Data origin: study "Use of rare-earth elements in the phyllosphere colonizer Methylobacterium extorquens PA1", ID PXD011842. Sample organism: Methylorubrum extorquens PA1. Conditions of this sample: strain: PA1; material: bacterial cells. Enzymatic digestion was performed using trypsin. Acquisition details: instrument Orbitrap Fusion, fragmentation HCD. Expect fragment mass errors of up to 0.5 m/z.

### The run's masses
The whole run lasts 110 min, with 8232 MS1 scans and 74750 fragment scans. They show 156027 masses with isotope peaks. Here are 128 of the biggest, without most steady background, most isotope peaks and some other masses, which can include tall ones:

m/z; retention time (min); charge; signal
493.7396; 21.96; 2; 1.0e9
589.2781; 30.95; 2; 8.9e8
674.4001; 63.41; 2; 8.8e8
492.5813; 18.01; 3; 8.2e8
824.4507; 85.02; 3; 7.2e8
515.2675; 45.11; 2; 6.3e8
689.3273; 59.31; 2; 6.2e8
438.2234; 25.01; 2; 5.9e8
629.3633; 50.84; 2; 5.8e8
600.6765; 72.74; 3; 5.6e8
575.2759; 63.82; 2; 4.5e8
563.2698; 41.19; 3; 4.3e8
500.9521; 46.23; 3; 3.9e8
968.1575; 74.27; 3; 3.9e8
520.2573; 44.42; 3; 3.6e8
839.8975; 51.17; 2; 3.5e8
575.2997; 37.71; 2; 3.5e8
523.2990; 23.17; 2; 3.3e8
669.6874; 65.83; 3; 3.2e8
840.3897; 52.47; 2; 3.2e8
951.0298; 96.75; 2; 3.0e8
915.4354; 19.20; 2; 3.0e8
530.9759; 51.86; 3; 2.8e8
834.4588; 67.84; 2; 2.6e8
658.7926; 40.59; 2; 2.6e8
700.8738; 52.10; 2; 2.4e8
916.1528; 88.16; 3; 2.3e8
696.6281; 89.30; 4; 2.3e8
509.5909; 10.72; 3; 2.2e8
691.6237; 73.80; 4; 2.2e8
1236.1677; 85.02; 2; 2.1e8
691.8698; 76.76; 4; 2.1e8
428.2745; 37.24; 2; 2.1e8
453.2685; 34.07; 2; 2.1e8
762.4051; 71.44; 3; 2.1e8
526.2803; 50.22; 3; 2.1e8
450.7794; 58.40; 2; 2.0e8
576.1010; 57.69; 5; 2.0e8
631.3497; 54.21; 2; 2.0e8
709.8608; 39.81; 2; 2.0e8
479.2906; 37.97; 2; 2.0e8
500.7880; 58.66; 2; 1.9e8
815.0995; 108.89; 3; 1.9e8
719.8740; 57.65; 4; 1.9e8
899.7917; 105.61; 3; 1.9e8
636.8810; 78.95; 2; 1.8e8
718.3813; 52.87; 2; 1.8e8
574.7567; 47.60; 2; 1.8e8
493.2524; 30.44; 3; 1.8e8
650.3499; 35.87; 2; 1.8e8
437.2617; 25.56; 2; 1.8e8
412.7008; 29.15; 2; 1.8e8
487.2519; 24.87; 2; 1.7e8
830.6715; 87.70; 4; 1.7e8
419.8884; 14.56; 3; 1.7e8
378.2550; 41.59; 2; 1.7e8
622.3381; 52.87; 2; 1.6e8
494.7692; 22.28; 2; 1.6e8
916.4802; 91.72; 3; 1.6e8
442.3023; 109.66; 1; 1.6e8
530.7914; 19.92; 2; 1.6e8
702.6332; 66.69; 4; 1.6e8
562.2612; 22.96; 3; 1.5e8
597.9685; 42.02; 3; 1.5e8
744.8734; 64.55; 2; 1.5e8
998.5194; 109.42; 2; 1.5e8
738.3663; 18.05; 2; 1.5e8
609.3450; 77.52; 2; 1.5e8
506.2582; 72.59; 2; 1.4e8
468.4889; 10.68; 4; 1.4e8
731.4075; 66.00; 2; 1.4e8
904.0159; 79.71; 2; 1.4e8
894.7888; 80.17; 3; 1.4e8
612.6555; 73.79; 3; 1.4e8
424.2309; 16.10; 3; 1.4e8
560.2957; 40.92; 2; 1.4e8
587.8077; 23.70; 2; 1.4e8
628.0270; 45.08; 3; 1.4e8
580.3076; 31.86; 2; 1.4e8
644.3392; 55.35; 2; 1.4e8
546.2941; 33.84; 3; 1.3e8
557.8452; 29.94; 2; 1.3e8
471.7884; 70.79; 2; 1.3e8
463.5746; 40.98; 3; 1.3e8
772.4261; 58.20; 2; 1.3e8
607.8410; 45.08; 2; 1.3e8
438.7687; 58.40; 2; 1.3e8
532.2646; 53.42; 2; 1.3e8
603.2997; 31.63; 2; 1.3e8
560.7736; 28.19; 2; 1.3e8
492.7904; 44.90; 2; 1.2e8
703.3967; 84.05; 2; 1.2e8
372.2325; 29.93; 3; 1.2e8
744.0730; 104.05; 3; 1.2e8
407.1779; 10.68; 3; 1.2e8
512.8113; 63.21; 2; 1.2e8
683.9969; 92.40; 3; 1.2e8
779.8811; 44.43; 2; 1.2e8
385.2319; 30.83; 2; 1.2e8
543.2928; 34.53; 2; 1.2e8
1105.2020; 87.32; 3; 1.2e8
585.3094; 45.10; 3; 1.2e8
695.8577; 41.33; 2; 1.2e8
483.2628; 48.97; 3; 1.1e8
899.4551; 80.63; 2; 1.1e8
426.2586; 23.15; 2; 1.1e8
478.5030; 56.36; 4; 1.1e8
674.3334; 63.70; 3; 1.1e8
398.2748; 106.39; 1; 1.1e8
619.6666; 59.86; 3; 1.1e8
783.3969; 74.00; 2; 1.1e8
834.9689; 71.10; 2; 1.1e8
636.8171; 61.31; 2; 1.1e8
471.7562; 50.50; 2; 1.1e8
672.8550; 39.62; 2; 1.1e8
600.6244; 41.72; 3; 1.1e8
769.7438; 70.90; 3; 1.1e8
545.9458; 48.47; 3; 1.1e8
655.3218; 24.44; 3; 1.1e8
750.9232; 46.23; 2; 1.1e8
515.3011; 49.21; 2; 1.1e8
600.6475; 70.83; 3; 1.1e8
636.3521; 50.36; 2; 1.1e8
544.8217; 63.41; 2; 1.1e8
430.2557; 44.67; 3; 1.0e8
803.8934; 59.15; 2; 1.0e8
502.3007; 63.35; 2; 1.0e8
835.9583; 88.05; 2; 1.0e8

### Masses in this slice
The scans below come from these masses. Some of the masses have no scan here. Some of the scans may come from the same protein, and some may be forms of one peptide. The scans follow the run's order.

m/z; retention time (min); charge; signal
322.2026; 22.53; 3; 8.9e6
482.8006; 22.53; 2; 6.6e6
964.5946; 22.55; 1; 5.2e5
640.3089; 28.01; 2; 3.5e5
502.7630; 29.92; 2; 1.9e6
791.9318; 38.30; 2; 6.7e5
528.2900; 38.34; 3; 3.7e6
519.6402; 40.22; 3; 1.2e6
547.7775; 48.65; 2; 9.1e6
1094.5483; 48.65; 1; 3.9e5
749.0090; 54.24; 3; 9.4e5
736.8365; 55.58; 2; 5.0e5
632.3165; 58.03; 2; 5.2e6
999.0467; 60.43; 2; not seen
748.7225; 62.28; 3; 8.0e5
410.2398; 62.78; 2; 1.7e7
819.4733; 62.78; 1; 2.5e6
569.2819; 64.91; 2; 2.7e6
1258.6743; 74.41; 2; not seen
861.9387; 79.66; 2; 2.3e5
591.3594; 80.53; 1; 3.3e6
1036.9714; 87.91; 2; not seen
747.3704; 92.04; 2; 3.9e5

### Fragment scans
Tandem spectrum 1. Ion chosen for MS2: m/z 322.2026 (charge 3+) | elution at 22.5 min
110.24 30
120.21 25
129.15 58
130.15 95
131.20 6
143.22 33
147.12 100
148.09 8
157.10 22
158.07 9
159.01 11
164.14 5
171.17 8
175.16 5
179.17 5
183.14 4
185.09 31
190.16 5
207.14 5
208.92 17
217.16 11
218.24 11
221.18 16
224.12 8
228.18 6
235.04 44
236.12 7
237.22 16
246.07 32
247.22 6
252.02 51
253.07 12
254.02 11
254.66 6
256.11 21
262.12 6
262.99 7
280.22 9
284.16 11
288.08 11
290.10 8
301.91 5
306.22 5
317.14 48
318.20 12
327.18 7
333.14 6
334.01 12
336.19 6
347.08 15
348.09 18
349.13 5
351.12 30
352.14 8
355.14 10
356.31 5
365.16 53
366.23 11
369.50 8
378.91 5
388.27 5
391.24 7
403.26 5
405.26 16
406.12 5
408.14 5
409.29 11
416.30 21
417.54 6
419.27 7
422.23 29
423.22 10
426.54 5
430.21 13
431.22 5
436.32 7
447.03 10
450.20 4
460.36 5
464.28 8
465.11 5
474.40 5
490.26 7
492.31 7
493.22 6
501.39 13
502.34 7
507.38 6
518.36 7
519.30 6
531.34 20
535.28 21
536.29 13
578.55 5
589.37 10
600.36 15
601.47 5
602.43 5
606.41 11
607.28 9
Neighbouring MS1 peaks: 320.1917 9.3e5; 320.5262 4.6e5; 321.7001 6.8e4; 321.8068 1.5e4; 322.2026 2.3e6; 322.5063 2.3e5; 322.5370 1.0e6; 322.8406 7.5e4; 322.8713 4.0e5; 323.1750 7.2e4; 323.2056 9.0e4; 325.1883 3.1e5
Ions assigned:
129.15 y1-H2O
147.12 y1
246.07 y2
317.14 y3
348.09 b3-NH3
365.16 b3
366.23 b3 iso1
430.21 y4
431.22 y4 iso1
464.28 b4
501.39 y5
535.28 b5
600.36 y6
601.47 y6 iso1
Sequences that fit:
1. LNHVAIAVK, almost certain, 99%

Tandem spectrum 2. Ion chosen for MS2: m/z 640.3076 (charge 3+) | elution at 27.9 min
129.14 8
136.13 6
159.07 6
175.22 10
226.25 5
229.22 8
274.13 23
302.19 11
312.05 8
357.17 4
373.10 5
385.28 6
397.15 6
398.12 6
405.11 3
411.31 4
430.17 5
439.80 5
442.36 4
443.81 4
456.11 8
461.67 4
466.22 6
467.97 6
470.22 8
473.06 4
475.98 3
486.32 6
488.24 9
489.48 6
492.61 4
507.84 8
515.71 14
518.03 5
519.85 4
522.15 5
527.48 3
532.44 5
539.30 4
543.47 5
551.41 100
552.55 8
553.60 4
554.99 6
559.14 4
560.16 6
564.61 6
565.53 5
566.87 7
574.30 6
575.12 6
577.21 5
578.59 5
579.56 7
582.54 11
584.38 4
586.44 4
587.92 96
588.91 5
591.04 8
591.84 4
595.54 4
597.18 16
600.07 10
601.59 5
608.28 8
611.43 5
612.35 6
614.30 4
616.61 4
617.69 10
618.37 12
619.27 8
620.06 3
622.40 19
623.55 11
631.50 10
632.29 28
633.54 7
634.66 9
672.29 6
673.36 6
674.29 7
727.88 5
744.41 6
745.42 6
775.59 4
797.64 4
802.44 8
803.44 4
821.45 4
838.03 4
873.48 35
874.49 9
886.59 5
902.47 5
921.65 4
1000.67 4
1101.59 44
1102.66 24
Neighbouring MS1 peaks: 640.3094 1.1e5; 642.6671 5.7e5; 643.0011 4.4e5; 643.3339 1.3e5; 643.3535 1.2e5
Ions assigned: no assignments
Sequences that fit: not identified

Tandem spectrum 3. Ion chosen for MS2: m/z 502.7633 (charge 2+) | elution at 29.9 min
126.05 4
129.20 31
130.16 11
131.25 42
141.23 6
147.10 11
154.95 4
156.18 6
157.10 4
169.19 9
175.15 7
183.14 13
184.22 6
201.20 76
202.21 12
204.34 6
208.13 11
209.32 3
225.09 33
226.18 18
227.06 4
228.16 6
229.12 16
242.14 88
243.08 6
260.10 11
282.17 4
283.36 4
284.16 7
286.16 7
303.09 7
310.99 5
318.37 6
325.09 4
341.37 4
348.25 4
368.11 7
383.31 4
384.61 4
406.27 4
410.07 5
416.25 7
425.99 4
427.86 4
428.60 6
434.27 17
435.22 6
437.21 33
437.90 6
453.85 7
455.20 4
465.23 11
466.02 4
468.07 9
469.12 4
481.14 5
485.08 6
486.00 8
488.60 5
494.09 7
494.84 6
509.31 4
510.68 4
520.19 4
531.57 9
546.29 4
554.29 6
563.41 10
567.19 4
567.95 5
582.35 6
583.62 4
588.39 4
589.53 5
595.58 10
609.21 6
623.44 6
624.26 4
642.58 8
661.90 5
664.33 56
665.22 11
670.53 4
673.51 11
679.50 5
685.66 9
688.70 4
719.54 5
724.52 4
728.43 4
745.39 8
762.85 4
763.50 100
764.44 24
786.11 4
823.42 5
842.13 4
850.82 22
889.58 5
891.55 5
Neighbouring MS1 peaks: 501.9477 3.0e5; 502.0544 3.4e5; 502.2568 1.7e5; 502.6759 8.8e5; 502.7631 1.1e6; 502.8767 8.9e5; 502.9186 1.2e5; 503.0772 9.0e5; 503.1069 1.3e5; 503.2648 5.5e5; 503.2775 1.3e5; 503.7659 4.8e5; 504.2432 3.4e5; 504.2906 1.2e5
Ions assigned:
175.15 y1
225.09 b2-NH3
242.14 b2
303.09 y2
341.37 b3
434.27 y3
435.22 y3 iso1
554.29 b5-NH3
563.41 y4
664.33 y5
665.22 y5 iso1
745.39 y6-H2O
763.50 y6
764.44 y6 iso1
891.55 y7
Sequences that fit:
1. LQVTEMQR, almost certain, 99%

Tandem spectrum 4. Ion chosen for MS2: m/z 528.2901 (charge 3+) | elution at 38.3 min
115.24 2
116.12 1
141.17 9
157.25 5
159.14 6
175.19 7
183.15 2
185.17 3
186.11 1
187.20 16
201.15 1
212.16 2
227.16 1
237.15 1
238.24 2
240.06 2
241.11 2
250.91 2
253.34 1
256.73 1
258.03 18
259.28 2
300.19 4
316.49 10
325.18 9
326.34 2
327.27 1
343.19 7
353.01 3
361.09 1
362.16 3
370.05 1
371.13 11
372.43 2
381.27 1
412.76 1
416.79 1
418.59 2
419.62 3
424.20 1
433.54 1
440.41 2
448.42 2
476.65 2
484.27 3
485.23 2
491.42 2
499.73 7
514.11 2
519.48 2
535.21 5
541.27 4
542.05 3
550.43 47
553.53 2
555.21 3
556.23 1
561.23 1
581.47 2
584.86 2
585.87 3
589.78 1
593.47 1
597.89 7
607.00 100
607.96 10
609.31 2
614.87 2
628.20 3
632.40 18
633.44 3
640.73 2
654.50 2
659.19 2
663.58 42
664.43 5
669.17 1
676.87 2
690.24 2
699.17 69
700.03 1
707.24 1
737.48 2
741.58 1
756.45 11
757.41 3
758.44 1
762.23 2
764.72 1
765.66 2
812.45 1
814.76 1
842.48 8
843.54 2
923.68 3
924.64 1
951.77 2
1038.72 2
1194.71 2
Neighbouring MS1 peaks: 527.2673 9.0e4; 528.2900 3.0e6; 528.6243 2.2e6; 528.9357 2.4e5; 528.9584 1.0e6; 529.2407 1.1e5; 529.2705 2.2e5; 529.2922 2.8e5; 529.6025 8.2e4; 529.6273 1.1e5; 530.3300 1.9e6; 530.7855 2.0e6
Ions assigned:
185.17 b2
499.73 y9^2+
541.27 y4
550.43 y10^2+
699.17 y6
700.03 y6 iso1
756.45 y14^2+
Sequences that fit:
1. ALVAETPSDTGPRIR, highly likely, 85%
2. something else, less likely, 15%

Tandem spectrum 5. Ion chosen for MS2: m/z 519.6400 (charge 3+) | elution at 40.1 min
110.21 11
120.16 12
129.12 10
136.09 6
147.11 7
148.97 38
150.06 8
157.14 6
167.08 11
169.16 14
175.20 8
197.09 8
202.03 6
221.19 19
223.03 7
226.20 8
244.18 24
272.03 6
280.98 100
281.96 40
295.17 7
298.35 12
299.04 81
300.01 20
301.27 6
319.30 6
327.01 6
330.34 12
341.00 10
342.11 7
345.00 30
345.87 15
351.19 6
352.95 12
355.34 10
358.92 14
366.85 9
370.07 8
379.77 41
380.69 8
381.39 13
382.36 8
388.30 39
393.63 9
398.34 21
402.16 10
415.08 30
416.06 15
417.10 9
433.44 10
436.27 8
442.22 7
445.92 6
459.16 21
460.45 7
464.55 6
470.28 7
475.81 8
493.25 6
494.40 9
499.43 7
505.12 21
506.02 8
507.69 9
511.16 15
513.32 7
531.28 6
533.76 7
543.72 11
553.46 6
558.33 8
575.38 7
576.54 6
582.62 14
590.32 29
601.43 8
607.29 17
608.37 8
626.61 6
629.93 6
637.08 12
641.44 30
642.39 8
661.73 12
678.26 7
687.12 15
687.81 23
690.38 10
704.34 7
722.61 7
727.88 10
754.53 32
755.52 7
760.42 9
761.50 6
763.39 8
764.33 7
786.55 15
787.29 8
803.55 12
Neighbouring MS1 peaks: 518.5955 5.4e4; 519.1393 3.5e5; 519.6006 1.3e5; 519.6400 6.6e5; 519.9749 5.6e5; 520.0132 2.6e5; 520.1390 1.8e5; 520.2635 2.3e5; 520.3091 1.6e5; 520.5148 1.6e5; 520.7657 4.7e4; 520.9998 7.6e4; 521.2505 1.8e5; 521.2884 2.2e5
Ions assigned:
110.21 imm. H
120.16 imm. F
129.12 a1 or y1-H2O
147.11 y1
157.14 b1
226.20 y2-H2O
244.18 y2
352.95 b7^2+
381.39 y3
475.81 y8^2+
494.40 y4
590.32 b6-NH3
607.29 b6
608.37 b6 iso1
637.08 y11^2+
641.44 y5
642.39 y5 iso1
704.34 b7
754.53 y6
755.52 y6 iso1
803.55 b8
Sequences that fit:
1. (+43.01)-IGAHGKPVIFLHPK, about even, 60%
2. IGAHGK(+43.01)PVIFLHPK, less likely, 25%
The fragments leave the site open.

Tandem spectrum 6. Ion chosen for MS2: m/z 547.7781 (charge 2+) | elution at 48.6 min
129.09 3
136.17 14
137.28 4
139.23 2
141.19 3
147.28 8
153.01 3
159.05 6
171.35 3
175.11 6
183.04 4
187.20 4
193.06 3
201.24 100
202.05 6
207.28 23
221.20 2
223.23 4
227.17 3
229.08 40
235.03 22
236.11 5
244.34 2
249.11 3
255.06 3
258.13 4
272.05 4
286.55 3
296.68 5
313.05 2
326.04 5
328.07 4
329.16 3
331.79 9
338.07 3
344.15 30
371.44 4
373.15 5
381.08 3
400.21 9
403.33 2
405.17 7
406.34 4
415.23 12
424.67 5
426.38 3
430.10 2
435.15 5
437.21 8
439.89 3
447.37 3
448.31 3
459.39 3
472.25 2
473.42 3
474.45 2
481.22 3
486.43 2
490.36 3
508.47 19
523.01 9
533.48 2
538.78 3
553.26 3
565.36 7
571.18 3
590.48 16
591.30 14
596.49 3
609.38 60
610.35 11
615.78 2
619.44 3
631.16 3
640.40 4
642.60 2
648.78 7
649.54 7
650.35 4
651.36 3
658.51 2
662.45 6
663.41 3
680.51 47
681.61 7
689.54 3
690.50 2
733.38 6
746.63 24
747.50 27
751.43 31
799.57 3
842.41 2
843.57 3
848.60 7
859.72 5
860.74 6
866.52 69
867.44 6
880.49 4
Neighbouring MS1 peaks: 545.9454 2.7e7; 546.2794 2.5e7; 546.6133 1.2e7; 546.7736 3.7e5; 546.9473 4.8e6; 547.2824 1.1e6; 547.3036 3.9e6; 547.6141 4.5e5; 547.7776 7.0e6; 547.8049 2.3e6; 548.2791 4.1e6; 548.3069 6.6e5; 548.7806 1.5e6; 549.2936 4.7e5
Ions assigned:
136.17 imm. Y
175.11 y1
201.24 a2
229.08 b2
331.79 y6-H2O^2+
344.15 b3
415.23 b4
437.21 y3
508.47 y4
609.38 y5
610.35 y5 iso1
640.40 b7-H2O
662.45 y6-H2O
680.51 y6
681.61 y6 iso1
751.43 y7
866.52 y8
867.44 y8 iso1
Sequences that fit:
1. DLDAATAVYR, almost certain, 99%

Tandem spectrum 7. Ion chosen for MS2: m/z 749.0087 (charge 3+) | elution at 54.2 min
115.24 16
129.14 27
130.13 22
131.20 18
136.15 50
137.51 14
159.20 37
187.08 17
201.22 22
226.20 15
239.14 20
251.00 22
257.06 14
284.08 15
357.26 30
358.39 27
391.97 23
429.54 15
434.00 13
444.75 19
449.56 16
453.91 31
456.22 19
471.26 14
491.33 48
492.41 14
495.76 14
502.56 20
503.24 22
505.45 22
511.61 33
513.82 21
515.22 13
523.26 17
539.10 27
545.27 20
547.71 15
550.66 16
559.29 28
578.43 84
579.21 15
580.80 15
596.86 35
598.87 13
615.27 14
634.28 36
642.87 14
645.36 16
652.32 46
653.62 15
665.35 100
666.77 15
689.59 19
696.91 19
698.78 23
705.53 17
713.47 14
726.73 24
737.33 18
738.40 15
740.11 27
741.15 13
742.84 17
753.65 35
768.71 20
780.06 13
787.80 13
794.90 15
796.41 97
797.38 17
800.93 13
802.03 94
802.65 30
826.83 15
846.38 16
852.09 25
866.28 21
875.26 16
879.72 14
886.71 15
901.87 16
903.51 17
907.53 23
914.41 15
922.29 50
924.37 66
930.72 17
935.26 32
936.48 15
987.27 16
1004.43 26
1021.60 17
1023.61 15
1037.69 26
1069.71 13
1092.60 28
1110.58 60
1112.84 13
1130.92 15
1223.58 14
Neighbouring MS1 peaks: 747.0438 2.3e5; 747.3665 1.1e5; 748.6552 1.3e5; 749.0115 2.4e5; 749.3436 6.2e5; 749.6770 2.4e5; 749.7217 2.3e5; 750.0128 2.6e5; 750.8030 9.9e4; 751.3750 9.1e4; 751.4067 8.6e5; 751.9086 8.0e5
Ions assigned:
159.20 imm. W
491.33 y4
492.41 y4 iso1
523.26 b5
578.43 y5
596.86 b11^2+
634.28 b6-H2O
652.32 b6
665.35 y6
796.41 y7
924.37 y8
935.26 b8
1004.43 b9-H2O
1110.58 y10
1223.58 y11
Sequences that fit:
1. IHGTNEPWSIGEQMSSGC(+57.02)VR, almost certain, 99%

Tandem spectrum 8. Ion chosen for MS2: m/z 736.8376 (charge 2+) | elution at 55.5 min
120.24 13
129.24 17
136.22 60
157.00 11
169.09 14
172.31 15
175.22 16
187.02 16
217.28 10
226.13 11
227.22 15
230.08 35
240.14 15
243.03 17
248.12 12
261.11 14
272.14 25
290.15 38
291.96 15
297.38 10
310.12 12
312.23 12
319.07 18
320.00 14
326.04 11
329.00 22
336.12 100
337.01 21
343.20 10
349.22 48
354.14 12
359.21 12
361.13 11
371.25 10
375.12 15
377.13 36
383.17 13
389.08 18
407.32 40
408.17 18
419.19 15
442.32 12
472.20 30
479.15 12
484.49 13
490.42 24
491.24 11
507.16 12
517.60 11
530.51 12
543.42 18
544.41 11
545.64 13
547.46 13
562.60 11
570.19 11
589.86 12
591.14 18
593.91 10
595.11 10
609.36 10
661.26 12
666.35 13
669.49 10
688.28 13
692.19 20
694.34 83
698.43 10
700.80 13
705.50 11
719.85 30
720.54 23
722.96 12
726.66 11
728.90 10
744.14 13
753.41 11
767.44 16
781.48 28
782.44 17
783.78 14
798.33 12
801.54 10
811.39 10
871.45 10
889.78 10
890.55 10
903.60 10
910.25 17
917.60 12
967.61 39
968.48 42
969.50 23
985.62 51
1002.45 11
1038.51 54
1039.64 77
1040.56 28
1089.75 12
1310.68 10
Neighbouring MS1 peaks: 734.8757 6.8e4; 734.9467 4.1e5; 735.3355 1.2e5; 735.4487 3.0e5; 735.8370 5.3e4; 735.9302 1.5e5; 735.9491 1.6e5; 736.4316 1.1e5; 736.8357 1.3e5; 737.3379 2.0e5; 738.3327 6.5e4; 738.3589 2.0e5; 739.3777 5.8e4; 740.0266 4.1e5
Ions assigned:
120.24 imm. F
175.22 y1
336.12 b3
375.12 y3
484.49 y9^2+
490.42 y4
491.24 y4 iso1
692.19 b7
694.34 y6
781.48 y7
782.44 y7 iso1
910.25 y8
967.61 y9
1038.51 y10
Sequences that fit:
1. YGDVAGESGFDLSR, almost certain, 99%

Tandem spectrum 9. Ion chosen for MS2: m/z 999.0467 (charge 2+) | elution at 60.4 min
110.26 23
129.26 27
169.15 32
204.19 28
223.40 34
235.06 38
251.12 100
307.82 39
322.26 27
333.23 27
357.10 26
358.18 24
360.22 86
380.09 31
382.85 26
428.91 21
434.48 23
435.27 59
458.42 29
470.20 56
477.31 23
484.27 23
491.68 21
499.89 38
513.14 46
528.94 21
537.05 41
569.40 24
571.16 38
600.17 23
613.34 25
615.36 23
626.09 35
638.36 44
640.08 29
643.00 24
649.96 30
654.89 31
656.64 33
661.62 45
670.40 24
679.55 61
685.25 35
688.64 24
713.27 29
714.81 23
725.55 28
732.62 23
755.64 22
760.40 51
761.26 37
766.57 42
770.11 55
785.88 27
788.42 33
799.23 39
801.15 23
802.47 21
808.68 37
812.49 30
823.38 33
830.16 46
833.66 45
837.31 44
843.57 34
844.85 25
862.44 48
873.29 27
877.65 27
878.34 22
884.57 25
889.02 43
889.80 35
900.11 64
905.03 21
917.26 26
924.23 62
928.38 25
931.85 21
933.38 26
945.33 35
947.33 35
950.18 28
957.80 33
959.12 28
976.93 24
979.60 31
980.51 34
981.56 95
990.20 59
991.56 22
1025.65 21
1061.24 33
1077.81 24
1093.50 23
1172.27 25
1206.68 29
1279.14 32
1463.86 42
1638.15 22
Ions assigned:
204.19 y2
251.12 b2
322.26 b3
360.22 y4
435.27 b4
679.55 y7
732.62 y15^2+ or b14-H2O^2+
770.11 b15^2+
990.20 p-H2O^2+
991.56 y10
1206.68 y13
1463.86 y15
Sequences that fit:
1. HLALVQEGGTALQYGVGVGK, almost certain, 99%

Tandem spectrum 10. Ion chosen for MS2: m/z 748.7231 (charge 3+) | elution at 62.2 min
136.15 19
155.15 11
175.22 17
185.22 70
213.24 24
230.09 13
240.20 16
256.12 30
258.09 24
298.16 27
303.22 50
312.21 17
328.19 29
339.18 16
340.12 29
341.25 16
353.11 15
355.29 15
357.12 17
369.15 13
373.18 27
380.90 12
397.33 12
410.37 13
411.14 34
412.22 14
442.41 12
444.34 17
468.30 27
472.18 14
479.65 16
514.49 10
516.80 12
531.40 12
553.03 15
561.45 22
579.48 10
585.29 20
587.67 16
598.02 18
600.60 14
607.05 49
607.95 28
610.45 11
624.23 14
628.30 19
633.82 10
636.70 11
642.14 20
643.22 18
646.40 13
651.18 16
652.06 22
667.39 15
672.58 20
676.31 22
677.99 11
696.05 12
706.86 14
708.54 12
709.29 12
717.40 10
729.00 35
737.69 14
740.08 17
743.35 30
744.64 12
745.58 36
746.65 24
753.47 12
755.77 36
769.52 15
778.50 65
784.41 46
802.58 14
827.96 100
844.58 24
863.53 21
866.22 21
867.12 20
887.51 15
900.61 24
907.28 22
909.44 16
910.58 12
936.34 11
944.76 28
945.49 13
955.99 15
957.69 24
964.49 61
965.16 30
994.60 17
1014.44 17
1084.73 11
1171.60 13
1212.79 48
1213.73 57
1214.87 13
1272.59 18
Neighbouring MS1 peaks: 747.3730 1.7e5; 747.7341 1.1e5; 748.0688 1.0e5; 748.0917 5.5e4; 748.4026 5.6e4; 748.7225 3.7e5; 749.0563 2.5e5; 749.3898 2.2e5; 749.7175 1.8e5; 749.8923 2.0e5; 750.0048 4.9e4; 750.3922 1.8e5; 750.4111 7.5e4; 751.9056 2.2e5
Ions assigned:
136.15 imm. Y
175.22 y1
230.09 a2
240.20 b2-H2O
258.09 b2
303.22 y2
357.12 b3
410.37 b4-H2O
516.80 b10^2+
531.40 y4
607.05 y11^2+
646.40 y5
717.40 b7-H2O
745.58 y6
755.77 y14^2+
784.41 y15^2+
844.58 y7
944.76 y18^2+
957.69 y8
1212.79 y11
Sequences that fit:
1. QEVAYSGPEAPGTIVVDIDKR, almost certain, 99%

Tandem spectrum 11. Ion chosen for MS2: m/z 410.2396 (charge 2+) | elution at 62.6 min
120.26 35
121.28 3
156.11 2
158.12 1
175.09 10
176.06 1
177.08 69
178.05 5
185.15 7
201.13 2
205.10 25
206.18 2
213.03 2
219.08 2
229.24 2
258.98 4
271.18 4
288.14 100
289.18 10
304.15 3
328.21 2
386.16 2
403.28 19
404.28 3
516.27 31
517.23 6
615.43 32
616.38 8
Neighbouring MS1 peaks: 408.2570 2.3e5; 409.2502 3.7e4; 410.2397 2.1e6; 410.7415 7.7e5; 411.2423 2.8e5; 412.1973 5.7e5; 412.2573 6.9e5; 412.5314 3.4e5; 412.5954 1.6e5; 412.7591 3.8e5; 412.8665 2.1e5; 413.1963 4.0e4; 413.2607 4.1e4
Ions assigned:
175.09 y1
177.08 a2
205.10 b2
271.18 y2-NH3
288.14 y2
304.15 b3
403.28 y3
404.28 y3 iso1
516.27 y4
517.23 y4 iso1
615.43 y5
616.38 y5 iso1
Sequences that fit:
1. GFVLDLR, highly likely, 85%
2. something else, less likely, 15%

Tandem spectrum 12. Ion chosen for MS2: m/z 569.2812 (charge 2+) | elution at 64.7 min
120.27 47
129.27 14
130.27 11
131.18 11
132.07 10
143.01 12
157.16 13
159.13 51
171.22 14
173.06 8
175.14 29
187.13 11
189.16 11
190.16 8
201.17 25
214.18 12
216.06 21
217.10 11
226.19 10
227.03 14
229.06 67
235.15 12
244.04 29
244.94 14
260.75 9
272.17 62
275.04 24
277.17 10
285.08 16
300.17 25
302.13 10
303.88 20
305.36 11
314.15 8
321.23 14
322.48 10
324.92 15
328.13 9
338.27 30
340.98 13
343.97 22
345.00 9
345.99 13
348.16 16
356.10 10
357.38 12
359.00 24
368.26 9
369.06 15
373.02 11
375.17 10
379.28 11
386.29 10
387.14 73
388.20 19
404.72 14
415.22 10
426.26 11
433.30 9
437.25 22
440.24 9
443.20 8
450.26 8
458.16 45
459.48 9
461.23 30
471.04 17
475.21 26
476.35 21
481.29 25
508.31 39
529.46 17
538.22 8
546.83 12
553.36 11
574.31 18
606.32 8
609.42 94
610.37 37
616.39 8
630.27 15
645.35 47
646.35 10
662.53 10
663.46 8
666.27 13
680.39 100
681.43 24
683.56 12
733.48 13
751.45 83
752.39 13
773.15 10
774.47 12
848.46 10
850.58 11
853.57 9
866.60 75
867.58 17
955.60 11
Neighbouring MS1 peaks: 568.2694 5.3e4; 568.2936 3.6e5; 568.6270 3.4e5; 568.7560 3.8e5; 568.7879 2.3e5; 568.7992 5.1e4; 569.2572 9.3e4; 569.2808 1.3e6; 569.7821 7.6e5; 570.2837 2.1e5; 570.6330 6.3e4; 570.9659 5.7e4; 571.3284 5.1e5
Relative to scan 6, the neutral mass is about 43.01 Da heavier. The peaks in common include that scan's y1, y3, y4, y5, y6, y7 and y8. Shifted by that mass: that scan's b2 to 272.17, b3 to 387.14, b4 to 458.16.
Ions assigned:
157.16 y1-H2O
159.13 b1
175.14 y1
272.17 b2
305.36 y5^2+
321.23 y2-NH3
338.27 y2
387.14 b3
388.20 b3 iso1
437.25 y3
440.24 b4-H2O
458.16 b4
508.31 y4
609.42 y5
610.37 y5 iso1
630.27 b6
680.39 y6
681.43 y6 iso1
751.45 y7
752.39 y7 iso1
848.46 y8-H2O
866.60 y8
867.58 y8 iso1
Sequences that fit:
1. (+43.01)-DLDAATAVYR, highly likely, 90%

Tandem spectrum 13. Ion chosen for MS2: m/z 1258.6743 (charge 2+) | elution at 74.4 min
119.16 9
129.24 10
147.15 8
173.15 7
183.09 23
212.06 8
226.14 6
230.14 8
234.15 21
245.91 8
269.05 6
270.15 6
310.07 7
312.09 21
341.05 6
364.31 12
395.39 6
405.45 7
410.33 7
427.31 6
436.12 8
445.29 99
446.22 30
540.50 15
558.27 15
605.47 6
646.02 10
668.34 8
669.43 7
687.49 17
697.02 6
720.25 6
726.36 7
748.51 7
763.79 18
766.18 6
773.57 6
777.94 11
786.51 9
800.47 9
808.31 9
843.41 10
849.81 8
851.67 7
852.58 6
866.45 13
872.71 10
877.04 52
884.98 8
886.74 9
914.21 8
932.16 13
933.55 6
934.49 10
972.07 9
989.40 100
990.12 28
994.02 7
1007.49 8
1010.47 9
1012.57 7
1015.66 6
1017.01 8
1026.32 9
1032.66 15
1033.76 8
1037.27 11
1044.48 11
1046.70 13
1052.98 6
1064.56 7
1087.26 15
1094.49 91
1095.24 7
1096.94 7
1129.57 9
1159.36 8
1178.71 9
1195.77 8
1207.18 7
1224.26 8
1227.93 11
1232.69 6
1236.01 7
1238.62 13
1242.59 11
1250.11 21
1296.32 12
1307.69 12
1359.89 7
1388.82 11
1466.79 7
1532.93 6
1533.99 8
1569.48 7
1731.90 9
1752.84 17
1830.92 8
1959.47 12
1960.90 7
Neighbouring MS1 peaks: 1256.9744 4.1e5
Ions assigned:
129.24 y1-H2O
147.15 y1
173.15 a2
183.09 b2-H2O
234.15 y2
312.09 b3-H2O
445.29 y4
446.22 y4 iso1
540.50 b5
558.27 y5
687.49 y6
748.51 b7-NH3
763.79 y14^2+
786.51 y7
933.55 y8
989.40 y18^2+
1015.66 y9-NH3
1032.66 y9
1033.76 y9 iso1
1094.49 y20^2+
1232.69 y11
1388.82 y13
1466.79 b14-H2O
Sequences that fit:
1. VTEPLPQPEHGVTVVFVELPNSK, almost certain, 99%

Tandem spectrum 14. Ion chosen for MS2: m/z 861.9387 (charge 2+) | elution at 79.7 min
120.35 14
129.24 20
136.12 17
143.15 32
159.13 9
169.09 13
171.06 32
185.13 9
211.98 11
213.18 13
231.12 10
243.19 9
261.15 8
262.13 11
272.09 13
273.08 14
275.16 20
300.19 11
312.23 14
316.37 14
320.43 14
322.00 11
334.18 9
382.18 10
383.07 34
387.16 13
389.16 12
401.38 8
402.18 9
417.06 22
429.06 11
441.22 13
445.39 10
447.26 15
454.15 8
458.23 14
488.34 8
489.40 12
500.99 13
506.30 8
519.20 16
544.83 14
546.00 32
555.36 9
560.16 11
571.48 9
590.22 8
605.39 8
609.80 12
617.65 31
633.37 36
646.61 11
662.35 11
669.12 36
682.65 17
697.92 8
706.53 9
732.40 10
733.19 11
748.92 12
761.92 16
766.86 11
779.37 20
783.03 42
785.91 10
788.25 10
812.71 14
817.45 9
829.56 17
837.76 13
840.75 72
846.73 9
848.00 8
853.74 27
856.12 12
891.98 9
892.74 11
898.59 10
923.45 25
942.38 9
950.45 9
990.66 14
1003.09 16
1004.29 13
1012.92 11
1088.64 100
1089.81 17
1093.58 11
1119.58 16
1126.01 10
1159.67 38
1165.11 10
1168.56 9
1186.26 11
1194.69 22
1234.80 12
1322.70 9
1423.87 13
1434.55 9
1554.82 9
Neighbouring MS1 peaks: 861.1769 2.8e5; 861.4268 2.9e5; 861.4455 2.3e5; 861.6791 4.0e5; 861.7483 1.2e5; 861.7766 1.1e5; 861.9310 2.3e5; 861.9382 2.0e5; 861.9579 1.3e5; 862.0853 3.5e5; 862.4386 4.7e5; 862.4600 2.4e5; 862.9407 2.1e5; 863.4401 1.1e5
Relative to scan 12, the neutral mass is about 585.32 Da heavier. Shared peaks include scan 12's b1, b2, b3 and b4. Moved by the same mass: scan 12's y2 to 923.45 (y8 here), y4 to 1093.58 (y10 here), y5 to 1194.69 (y11 here).
Ions assigned:
136.12 imm. Y
159.13 b1
272.09 b2
275.16 y3
387.16 b3
458.23 b4
489.40 y5
617.65 b11^2+
633.37 y12^2+
669.12 y13^2+
783.03 y15^2+
923.45 y8
1093.58 y10
1119.58 b10
1194.69 y11
Sequences that fit:
1. (+43.01)-DLDAATAVYRDTLGAK, highly likely, 85%
2. something else, less likely, 15%

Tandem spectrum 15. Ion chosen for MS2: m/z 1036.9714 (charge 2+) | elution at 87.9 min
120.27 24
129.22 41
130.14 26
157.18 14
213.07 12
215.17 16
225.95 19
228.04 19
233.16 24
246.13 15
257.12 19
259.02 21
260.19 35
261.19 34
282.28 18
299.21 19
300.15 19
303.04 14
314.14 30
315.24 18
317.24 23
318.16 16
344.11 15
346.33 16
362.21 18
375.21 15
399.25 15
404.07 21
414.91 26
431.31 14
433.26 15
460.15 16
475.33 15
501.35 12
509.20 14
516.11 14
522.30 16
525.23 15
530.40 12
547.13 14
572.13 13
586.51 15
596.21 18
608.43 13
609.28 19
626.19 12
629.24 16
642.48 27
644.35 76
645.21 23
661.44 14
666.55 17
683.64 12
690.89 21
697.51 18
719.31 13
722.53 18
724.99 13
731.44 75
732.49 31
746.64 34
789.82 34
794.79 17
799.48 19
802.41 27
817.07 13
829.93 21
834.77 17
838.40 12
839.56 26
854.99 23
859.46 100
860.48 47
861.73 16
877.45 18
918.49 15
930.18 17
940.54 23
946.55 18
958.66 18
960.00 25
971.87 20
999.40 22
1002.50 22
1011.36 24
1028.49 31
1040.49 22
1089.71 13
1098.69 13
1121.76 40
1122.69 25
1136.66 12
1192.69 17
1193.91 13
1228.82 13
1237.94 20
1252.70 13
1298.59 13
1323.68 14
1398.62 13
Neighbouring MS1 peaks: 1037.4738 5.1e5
Ions assigned:
120.27 imm. F
157.18 y1-H2O
233.16 a2
246.13 y2
299.21 y3-H2O
317.24 y3
362.21 b3
644.35 y6
645.21 y6 iso1
731.44 y7
732.49 y7 iso1
802.41 y8
859.46 y9
860.48 y9 iso1
940.54 y10-H2O
958.66 y10
1121.76 y11
1122.69 y11 iso1
1192.69 y12
1323.68 y13
Sequences that fit:
1. LFTDWSMAYVGASPDDAAR, almost certain, 99%

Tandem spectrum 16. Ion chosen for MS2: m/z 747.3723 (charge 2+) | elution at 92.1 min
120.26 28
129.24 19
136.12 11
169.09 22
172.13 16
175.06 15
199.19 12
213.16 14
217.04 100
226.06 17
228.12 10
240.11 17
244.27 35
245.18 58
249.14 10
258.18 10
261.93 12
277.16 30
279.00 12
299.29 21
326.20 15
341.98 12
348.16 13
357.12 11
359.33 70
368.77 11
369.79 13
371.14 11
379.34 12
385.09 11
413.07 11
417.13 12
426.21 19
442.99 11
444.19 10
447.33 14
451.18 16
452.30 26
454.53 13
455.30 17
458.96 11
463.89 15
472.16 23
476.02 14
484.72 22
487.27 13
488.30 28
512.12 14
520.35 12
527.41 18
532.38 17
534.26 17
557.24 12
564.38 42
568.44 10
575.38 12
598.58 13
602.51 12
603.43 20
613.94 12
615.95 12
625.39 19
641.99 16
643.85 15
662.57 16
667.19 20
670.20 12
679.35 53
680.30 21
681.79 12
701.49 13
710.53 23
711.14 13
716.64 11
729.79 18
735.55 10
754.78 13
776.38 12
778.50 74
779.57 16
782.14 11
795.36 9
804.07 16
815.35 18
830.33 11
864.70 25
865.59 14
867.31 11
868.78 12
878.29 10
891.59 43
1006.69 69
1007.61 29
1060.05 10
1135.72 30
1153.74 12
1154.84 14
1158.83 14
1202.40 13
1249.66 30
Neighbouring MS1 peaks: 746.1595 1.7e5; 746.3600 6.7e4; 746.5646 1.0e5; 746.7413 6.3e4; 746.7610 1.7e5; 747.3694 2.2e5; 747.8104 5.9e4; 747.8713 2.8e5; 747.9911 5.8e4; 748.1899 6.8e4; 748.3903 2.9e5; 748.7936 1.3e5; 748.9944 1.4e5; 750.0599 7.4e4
Ions assigned:
120.26 imm. F
175.06 y1
217.04 a2
245.18 b2
359.33 b3
451.18 y3
488.30 b4
564.38 y4
568.44 y9^2+
575.38 a5
603.43 b5
625.39 y10^2+
679.35 y5
680.30 y5 iso1
778.50 y6
779.57 y6 iso1
891.59 y7
1006.69 y8
1007.61 y8 iso1
1135.72 y9
1249.66 y10
Sequences that fit:
1. MLNEDIVDLFER, almost certain, 99%

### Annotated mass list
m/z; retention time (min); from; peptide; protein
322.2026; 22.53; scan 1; LNHVAIAVK; epm
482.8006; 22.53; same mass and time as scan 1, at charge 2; LNHVAIAVK; epm
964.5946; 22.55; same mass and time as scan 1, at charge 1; LNHVAIAVK; epm
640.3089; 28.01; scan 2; unlabelled; -
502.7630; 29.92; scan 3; LQVTEMQR; Phasin family protein (A0AAX3WL84)
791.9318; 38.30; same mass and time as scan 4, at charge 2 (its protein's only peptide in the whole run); ALVAETPSDTGPRIR; Uncharacterized protein (B7KX69) (rests on one peptide)
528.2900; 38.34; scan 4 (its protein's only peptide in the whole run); ALVAETPSDTGPRIR; Uncharacterized protein (B7KX69) (rests on one peptide)
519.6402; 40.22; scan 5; (+43.01)-IGAHGKPVIFLHPK (site uncertain); epm
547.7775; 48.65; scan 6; DLDAATAVYR; epm
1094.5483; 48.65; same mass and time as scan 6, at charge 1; DLDAATAVYR; epm
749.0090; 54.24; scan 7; IHGTNEPWSIGEQMSSGC(+57.02)VR; L,D-TPase catalytic domain-containing protein (A0A1S1P8K8)
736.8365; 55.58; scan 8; YGDVAGESGFDLSR; BLUF domain-containing protein (A0AAX3WCS0)
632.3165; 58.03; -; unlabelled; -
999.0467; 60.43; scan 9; HLALVQEGGTALQYGVGVGK; L,D-TPase catalytic domain-containing protein (A0A1S1P8K8)
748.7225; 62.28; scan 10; QEVAYSGPEAPGTIVVDIDKR; L,D-TPase catalytic domain-containing protein (A0A1S1P8K8)
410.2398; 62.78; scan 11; GFVLDLR; -
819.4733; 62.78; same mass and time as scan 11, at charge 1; GFVLDLR; -
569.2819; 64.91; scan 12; (+43.01)-DLDAATAVYR; epm
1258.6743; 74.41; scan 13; VTEPLPQPEHGVTVVFVELPNSK; epm
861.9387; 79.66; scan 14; (+43.01)-DLDAATAVYRDTLGAK; epm
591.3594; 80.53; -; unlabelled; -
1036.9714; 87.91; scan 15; LFTDWSMAYVGASPDDAAR; BLUF domain-containing protein (A0AAX3WCS0)
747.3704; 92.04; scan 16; MLNEDIVDLFER; L,D-TPase catalytic domain-containing protein (A0A1S1P8K8)

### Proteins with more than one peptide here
- Scans 1, 5, 6, 12, 13 and 14: 5 peptides of methylmalonyl-CoA epimerase (epm, Q84FV9, Methylorubrum extorquens). These scans cover residues 5-52 and 109-122 of its 134 residues.
- Scans 7, 9, 10 and 16: 4 peptides of L,D-TPase catalytic domain-containing protein (BK022_05115, A0A1S1P8K8, Methylorubrum extorquens). These scans cover residues 74-114 and 177-208 of its 225 residues.
- Scans 8 and 15: 2 peptides of BLUF domain-containing protein (KEC54_22665, A0AAX3WCS0, Methylorubrum extorquens). These scans cover residues 94-126 of its 148 residues.